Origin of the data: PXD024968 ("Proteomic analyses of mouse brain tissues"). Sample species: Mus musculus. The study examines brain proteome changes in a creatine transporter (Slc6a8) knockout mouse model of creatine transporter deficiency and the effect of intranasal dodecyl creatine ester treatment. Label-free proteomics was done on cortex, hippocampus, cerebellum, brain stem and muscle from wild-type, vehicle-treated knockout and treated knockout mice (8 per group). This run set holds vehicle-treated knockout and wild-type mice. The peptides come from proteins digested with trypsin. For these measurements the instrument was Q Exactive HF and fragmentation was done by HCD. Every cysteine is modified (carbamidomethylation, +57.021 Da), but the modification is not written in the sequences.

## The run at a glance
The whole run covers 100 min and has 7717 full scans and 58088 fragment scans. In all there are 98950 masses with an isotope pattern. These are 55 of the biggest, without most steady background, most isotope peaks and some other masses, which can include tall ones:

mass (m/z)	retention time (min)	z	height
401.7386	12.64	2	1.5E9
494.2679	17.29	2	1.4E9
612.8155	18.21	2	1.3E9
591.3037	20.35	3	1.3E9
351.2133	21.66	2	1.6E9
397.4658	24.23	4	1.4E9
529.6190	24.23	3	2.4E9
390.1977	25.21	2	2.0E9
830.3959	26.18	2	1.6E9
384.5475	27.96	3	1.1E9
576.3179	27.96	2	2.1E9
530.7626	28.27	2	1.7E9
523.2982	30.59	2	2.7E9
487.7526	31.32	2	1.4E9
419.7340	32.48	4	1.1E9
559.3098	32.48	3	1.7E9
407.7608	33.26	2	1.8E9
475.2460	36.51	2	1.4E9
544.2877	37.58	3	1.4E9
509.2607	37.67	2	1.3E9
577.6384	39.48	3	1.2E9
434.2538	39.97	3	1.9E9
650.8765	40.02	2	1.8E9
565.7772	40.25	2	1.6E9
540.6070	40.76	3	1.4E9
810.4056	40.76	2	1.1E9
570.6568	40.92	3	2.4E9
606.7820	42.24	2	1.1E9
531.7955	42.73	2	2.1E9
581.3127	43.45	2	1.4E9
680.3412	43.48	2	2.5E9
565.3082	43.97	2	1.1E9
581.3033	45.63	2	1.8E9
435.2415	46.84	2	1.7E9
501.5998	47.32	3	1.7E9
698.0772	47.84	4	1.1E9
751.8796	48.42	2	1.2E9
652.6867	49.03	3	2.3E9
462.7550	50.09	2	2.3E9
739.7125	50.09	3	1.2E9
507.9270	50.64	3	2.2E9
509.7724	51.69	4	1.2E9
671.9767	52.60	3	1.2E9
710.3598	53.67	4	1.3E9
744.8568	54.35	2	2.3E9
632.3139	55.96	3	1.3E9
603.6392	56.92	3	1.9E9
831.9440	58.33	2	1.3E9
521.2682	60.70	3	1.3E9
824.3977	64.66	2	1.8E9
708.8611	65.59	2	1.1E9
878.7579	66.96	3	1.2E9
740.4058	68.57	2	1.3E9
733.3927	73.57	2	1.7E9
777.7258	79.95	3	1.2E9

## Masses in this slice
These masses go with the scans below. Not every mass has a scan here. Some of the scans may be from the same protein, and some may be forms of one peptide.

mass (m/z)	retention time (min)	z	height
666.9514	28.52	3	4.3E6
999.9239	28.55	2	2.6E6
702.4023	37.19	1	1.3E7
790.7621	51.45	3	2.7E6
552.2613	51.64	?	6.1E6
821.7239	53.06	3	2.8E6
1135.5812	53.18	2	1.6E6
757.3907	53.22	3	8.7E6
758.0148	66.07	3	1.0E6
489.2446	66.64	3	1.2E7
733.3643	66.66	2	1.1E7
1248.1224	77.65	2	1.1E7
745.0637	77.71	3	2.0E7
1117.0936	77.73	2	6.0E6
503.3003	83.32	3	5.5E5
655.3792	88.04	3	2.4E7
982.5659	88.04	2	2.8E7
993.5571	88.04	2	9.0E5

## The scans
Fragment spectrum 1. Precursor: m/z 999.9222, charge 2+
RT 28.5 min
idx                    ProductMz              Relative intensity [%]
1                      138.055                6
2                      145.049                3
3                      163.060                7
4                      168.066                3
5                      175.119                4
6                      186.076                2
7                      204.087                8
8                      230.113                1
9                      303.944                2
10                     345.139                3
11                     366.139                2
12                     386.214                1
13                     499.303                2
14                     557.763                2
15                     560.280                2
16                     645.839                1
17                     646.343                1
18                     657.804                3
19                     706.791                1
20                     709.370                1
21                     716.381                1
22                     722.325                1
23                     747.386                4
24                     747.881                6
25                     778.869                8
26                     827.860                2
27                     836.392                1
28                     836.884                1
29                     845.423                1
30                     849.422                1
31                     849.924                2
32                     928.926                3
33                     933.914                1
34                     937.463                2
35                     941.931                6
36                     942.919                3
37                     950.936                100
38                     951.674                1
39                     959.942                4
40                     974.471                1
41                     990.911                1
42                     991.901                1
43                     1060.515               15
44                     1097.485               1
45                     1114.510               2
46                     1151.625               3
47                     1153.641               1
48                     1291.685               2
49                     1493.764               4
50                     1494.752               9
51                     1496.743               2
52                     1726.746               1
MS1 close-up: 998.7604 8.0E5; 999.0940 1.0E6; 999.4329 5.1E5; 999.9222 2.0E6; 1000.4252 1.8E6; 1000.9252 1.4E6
Fragment matches: y1 +R = 175.119; y4 +QQE = 560.280; y5 +R = 716.381; y6 +E = 845.423; y7 +E = 974.471; y11²⁺ = 706.791; y13²⁺ +IE = 827.860; b2 +TQ = 230.113; b3 +D = 345.139; y9-H3PO4²⁺ = 557.763; y11-H3PO4²⁺ = 657.804; y12-H3PO4²⁺ = 722.325; y13-H3PO4²⁺ = 778.869; y14-H3PO4²⁺ = 836.392; b15-H3PO4 = 1726.746; prec-H3PO4²⁺ = 950.936; prec-H2O²⁺ = 990.911
Match: TQDIEAEAS[+79.9663]EERQQER [very likely]

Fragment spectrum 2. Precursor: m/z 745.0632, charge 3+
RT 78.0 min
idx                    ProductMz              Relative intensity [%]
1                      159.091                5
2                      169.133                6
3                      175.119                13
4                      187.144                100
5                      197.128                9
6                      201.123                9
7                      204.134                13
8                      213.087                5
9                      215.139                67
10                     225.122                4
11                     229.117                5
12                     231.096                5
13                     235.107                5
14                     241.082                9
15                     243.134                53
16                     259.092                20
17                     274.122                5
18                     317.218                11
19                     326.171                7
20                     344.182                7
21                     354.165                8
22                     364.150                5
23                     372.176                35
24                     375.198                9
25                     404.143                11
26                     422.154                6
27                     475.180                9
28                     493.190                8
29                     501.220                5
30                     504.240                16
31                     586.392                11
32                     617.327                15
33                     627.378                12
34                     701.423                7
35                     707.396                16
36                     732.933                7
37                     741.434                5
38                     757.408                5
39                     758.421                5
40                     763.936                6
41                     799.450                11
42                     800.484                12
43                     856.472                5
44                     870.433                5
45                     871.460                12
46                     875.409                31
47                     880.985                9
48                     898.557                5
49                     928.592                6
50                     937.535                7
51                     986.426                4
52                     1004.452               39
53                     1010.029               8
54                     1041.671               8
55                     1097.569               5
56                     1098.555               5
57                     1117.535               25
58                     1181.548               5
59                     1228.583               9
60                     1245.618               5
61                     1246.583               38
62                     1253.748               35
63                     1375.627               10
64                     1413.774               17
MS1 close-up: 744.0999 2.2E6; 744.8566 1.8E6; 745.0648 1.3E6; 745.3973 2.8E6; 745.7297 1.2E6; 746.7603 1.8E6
Fragment matches: y2 +GK = 204.134; y3 +L = 317.218; y6 +LGV = 586.392; y7 +D = 701.423; y8 +V = 800.484; y9 +K = 928.592; y10 +L = 1041.671; y12 +PD = 1253.748; y12²⁺ = 627.378; y13 +C = 1413.774; y13²⁺ = 707.396; y14²⁺ +I = 763.936; y15²⁺ +A = 799.450; y16²⁺ +Y = 880.985; y18²⁺ +EE = 1010.029; b2 +TI = 215.139; b3 +E = 344.182; b2-H2O = 197.128; b3-H2O = 326.171; a2 = 187.144; int(DL-CO) = 201.123; int(PD) = 213.087; int(IE-H2O) = 225.122; int(DL) = 229.117; int(EE-CO) = 231.096; int(YA) = 235.107; int(EE-H2O) = 241.082; int(IE) = 243.134; int(EE) = 259.092; int(IC) = 274.122; int(IEE-H2O) = 354.165; int(EYA) = 364.150; int(IEE) = 372.176; int(EEY-H2O) = 404.143; int(EEY) = 422.154; int(EEYA) = 493.190
Match: TIEEYAICPDLKVDLGVLGK [near certain]

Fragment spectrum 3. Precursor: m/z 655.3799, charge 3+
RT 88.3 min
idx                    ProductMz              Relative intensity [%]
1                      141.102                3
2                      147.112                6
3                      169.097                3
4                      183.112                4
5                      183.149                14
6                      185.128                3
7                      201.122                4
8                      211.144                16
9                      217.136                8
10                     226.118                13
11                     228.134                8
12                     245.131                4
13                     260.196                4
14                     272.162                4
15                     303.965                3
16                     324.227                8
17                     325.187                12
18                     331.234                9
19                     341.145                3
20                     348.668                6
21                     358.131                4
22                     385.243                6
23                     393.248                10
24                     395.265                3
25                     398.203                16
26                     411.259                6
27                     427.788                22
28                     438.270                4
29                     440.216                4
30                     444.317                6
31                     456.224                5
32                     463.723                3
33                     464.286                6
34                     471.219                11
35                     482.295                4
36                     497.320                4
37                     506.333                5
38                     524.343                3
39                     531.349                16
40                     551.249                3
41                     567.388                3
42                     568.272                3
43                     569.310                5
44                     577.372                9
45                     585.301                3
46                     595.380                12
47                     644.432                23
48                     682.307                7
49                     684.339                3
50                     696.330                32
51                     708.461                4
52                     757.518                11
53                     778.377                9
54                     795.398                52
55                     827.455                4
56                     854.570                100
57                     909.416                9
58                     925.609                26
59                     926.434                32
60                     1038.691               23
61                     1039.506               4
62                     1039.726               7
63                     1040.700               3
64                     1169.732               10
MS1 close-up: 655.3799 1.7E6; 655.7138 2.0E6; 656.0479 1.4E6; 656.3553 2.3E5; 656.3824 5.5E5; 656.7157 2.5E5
Fragment matches: y1 +K = 147.112; y2 +L = 260.196; y3 +A = 331.234; y4 +I = 444.317; y5 +S = 531.349; y6 +I = 644.432; y7 +L = 757.518; y8 +P = 854.570; y8²⁺ = 427.788; y9 +A = 925.609; y10 +L = 1038.691; y11 +M = 1169.732; b2 +IN = 228.134; b4 +QD = 471.219; b5 +P = 568.272; b6 +Q = 696.330; b7 +V = 795.398; b8 +M = 926.434; b5-NH3 = 551.249; b7-NH3 = 778.377; b8-NH3 = 909.416; int(AP-CO) = 141.102; int(AP) = 169.097; int(IS-H2O) = 183.112; int(PL-CO) = 183.149; int(LA) = 185.128; int(IS) = 201.122; int(PL) = 211.144; int(ML-CO) = 217.136; int(PQ) = 226.118; int(ML) = 245.131; int(SIA) = 272.162; int(PLI) = 324.227; int(PQV) = 325.187; int(QDP) = 341.145; int(ISIA) = 385.243; int(LAPL) = 395.265; int(PLIS) = 411.259; int(DPQV) = 440.216; int(PQVM) = 456.224; int(PLISI) = 524.343; int(PQVML) = 569.310; int(PLISIA) = 595.380
Match: INQDPQVMLAPLISIALK [near certain]

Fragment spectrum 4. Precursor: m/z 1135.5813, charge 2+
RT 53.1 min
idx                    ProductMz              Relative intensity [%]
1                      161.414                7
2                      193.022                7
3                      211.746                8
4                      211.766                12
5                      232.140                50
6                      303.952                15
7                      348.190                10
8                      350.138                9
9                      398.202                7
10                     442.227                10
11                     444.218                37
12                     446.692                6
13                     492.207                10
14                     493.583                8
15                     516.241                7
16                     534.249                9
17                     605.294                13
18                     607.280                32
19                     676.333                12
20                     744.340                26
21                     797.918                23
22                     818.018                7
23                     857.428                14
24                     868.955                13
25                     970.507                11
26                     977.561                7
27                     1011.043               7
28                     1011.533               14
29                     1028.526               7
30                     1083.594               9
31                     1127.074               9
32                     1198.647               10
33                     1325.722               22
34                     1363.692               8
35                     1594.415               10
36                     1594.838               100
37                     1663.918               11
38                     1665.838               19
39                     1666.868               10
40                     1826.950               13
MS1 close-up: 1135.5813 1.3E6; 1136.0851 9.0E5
Fragment matches: y2 +GR = 232.140; y4 +PD = 444.218; y5 +Y = 607.280; y6 +H = 744.340; y7 +L = 857.428; y8 +L = 970.507; y9 +L = 1083.594; y11 +KN = 1325.722; y14 +PGD = 1594.838; y14²⁺ = 797.918; y15 +A = 1665.838; y16²⁺ +A = 868.955; b3 +ALY = 348.190; b5 +AD = 534.249; b6 +A = 605.294; b7 +A = 676.333; b17 = 1826.950; b5-H2O = 516.241; prec-NH3²⁺ = 1127.074; int(PGDK) = 398.202
Match: ALYADAAPGDKNLLLHYPDGR [near certain]

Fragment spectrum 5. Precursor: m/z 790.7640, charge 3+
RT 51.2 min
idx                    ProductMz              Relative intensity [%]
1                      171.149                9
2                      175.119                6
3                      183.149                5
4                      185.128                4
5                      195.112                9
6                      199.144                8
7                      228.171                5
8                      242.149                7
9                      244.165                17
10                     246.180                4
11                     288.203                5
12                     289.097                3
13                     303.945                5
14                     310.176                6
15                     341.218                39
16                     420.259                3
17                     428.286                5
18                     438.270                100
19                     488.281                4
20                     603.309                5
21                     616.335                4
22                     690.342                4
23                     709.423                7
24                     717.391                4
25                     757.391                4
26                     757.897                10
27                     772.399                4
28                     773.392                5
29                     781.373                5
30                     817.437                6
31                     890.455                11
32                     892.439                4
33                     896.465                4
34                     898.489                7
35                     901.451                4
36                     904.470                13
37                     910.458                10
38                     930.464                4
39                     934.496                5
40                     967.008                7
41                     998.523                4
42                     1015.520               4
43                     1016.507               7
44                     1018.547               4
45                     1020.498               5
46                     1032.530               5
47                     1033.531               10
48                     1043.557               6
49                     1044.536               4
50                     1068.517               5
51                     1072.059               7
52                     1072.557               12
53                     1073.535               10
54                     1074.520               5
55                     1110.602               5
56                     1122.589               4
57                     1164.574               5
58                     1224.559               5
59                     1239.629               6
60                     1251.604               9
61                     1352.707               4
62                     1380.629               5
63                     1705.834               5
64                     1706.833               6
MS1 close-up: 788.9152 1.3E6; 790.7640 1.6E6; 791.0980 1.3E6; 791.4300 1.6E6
Fragment matches: y2 +PK = 244.165; y3 +P = 341.218; y4 +P = 438.270; y7 +SAI = 709.423; y10 +CQI = 1110.602; y11 +E = 1239.629; y12 +L = 1352.707; y18²⁺ = 998.523; y19²⁺ +F = 1072.059; b2 +KV = 228.171; b6 = 690.342; b8 +TV = 890.455; b9 +K = 1018.547; b16²⁺ = 910.458; b17²⁺ +I = 967.008; b18²⁺ +P = 1015.520; y4-H2O = 420.259; b7-H2O = 773.392; b16-H2O²⁺ = 901.451; int(AI) = 185.128; int(PP) = 195.112; int(QI) = 242.149; int(CQ) = 289.097; y19²⁺ M+1 = 1072.557
Match: KVFEGETVKLECQISAIPPPK [near certain]
Looks chimeric with: VVESMQSTLDAEIR (2+, m/z 789.39): y1 = 175.119; b2 = 199.144; y2 = 288.203; y4 = 488.281; y5 = 603.309; y7 = 817.437; y8 = 904.470; y9 = 1032.530

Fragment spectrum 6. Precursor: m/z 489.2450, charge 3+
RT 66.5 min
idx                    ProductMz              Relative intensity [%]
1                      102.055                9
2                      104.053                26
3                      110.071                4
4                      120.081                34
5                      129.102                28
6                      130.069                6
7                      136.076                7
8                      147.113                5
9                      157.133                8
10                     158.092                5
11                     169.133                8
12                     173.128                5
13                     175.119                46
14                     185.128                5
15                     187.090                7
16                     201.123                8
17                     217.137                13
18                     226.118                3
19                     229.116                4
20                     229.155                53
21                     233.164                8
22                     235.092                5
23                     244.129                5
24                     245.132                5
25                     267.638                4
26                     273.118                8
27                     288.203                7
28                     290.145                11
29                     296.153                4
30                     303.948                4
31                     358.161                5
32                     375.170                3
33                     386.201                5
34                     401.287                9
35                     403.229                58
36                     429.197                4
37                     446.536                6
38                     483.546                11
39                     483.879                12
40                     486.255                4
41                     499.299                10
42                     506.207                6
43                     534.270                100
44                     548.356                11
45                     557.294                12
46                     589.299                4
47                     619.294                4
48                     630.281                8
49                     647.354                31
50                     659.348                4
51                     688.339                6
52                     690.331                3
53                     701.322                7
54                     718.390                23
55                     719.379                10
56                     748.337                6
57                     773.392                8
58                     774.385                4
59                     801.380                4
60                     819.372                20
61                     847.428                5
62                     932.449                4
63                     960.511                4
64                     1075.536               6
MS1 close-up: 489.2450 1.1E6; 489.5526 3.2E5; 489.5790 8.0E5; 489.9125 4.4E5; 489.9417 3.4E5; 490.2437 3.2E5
Fragment matches: y1 +R = 175.119; y2 +D = 290.145; y3 +L = 403.229; y4 +M = 534.270; y4²⁺ = 267.638; y5 +L = 647.354; y6 +A = 718.390; y7 +E = 847.428; y8 +L = 960.511; y9 +D = 1075.536; b4 = 506.207; b5 +L = 619.294; b6 +E = 748.337; b7 +A = 819.372; b8 +L = 932.449; y1-NH3 = 158.092; y2-NH3 = 273.118; y3-NH3 = 386.201; b3-H2O²⁺ = 187.090; a2 = 235.092; int(AL-CO) = 157.133; int(AL) = 185.128; int(DL-CO) = 201.123; int(LM-CO) = 217.137; int(DL) = 229.116; int(KD) = 244.129; int(LM) = 245.132; int(DLE) = 358.161; int(MKD) = 375.170; int(DLEA) = 429.197; int(KDLE) = 486.255; Imm-E = 102.055; Imm-M = 104.053
Match: MMKDLEALMLDR [near certain]

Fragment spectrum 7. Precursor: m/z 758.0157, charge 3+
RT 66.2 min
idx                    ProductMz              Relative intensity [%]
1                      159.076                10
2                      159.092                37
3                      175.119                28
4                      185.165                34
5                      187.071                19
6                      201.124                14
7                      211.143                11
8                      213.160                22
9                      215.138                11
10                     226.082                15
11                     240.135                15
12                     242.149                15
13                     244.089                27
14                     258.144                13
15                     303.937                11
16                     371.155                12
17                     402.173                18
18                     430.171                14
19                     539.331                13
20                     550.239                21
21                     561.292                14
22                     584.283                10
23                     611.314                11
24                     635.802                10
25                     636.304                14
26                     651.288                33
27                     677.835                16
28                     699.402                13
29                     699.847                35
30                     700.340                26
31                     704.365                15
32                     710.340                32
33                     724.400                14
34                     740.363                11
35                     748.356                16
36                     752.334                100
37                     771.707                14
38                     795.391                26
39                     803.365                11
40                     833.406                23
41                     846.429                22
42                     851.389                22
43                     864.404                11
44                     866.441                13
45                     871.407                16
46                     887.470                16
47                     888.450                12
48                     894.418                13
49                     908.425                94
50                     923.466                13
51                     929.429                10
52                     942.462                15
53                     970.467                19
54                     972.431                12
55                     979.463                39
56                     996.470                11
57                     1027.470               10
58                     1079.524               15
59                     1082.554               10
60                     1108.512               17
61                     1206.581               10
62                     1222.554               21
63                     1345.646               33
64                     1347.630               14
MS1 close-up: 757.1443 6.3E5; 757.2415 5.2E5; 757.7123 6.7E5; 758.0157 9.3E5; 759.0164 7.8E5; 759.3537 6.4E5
Fragment matches: y1 +R = 175.119; y4 +CNT = 550.239; y5 +T = 651.288; y6 +T = 752.334; y8 +GV = 908.425; y9 +A = 979.463; y10 +E = 1108.512; y11 +N = 1222.554; b2 +DA = 187.071; b3 +G = 244.089; b4 +W = 430.171; b3-H2O = 226.082; a2 = 159.076; int(TV) = 201.124; int(VSA-H2O) = 240.135; int(VSA) = 258.144; Imm-W = 159.092
Match: DAGWYTVSAVNEAGVTTCNTR [near certain]

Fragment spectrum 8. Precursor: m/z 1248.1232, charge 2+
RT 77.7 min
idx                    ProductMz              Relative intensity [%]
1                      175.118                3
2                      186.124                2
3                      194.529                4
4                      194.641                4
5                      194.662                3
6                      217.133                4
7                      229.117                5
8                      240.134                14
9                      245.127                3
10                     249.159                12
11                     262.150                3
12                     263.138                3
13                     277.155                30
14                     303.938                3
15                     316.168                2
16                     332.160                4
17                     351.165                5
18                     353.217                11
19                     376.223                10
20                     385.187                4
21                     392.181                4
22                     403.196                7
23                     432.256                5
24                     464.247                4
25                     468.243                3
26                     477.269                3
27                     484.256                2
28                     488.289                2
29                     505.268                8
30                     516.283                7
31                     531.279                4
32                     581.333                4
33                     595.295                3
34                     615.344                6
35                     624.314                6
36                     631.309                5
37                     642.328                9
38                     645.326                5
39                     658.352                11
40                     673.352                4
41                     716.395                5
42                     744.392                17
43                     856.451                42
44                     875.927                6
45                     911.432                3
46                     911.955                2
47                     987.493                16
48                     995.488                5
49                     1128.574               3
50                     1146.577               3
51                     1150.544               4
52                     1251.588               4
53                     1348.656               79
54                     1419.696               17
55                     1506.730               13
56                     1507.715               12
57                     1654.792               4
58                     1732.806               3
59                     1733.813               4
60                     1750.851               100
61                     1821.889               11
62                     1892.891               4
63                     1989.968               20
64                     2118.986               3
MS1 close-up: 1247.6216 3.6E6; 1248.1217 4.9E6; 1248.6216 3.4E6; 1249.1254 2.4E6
Fragment matches: no ion series assigned
Match: no peptide assigned

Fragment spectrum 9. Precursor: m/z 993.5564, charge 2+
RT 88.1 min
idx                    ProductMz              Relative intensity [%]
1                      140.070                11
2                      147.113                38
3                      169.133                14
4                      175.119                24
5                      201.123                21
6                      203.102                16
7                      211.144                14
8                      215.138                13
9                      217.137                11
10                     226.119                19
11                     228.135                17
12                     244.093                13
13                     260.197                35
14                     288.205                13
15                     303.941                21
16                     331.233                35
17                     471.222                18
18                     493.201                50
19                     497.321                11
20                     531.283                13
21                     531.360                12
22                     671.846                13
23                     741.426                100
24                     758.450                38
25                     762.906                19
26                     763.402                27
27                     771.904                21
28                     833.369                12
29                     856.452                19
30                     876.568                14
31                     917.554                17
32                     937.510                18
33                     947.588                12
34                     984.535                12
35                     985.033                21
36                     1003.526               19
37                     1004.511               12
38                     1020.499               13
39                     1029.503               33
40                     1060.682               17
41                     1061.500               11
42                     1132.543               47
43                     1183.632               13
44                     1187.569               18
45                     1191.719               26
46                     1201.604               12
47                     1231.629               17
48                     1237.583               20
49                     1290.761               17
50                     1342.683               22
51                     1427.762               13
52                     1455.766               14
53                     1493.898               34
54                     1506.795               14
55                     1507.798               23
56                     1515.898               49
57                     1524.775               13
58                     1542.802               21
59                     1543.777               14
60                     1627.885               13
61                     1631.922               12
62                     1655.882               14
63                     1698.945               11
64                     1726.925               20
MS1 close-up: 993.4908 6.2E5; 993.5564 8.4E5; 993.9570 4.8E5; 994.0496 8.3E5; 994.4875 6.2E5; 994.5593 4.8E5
Fragment matches: no ion series assigned
Match: unassigned

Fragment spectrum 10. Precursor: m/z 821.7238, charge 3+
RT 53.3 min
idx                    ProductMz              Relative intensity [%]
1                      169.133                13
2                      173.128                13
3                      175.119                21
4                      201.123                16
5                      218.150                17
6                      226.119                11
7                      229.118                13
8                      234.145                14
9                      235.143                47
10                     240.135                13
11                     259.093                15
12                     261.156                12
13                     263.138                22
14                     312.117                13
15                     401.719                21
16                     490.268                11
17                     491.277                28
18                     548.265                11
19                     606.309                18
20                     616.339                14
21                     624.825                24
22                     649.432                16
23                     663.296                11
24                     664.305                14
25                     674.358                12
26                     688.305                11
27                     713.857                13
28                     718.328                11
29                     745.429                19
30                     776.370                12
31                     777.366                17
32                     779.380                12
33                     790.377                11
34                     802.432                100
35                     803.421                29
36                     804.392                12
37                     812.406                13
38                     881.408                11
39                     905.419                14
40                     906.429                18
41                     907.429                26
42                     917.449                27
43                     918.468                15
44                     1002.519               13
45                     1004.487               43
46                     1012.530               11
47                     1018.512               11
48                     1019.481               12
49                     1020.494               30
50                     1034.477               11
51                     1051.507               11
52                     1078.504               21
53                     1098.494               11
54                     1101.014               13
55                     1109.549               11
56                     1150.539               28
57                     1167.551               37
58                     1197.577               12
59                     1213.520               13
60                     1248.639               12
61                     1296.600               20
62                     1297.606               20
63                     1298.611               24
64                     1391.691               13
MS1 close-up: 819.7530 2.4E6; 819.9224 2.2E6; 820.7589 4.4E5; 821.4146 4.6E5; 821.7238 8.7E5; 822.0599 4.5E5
Fragment matches: y2 +SK = 234.145; y5 +GSI = 491.277; y6 +D = 606.309; y8 +PV = 802.432; y8²⁺ = 401.719; y9 +D = 917.449; y10 +S = 1004.487; y20²⁺ = 1101.014; b2 +VY = 263.138; b9 = 1020.494; b10 +F = 1167.551; b11 +E = 1296.600; b10-NH3 = 1150.539; a2 = 235.143; b11 M+1 = 1297.606; b11 M+2 = 1298.611
Match: VYTVEKADNFEYSDPVDGSISK [very likely]

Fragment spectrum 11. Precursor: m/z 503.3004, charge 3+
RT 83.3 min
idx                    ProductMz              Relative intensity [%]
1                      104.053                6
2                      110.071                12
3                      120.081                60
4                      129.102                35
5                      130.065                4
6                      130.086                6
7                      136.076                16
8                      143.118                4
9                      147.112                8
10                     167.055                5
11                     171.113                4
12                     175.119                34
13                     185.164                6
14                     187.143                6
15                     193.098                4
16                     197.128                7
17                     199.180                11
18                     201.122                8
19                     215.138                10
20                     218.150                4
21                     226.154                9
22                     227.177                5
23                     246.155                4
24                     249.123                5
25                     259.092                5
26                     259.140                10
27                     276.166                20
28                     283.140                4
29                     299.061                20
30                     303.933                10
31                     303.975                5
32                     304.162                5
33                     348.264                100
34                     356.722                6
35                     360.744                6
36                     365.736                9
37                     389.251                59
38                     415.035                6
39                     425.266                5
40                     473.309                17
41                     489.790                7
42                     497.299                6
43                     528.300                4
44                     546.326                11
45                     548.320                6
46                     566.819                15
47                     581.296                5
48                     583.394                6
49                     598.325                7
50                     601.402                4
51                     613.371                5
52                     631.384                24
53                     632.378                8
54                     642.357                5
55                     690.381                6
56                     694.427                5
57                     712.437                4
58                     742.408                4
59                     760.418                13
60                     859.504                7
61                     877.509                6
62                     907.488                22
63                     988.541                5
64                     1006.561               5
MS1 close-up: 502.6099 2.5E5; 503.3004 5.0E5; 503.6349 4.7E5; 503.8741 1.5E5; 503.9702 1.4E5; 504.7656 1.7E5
Fragment matches: no ion series assigned
Match: unknown

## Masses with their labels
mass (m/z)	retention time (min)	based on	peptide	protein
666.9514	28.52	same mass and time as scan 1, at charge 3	TQDIEAEAS[+79.9663]EERQQER	Srl
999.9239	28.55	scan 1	TQDIEAEAS[+79.9663]EERQQER	Srl
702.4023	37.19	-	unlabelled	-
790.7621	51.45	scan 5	KVFEGETVKLECQISAIPPPK	Myot
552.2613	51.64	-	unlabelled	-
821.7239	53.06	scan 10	VYTVEKADNFEYSDPVDGSISK	Pgm1
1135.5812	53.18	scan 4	ALYADAAPGDKNLLLHYPDGR	Srl
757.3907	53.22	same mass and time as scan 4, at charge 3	ALYADAAPGDKNLLLHYPDGR	Srl
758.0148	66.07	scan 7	DAGWYTVSAVNEAGVTTCNTR	Myot
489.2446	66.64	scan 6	MMKDLEALMLDR	Pgm1
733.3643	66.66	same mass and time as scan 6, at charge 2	MMKDLEALMLDR	Pgm1
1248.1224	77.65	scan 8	unlabelled	-
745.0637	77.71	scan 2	TIEEYAICPDLKVDLGVLGK	Pgm1
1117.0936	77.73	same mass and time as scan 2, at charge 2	TIEEYAICPDLKVDLGVLGK	Pgm1
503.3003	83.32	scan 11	unlabelled	-
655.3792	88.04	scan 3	INQDPQVMLAPLISIALK	Pgm1
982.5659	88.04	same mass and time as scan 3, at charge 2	INQDPQVMLAPLISIALK	Pgm1
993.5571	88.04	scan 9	unlabelled	-

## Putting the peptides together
- Scans 1 and 4: 2 peptides of Isoform 2 of Sarcalumenin (Srl, Q7TQ48-1). These scans cover residues 54-74 and 434-449 of its 910 residues.
- Scans 2, 3, 6 and 10: 4 peptides of Phosphoglucomutase-1 (Pgm1, Q9D0F9). These scans cover residues 153-172, 441-452, 465-486 and 528-545 of its 562 residues.
- Scans 5 and 7: 2 peptides of Myotilin (Myot, Q9JIF9). These scans cover residues 357-377 and 415-435 of its 496 residues.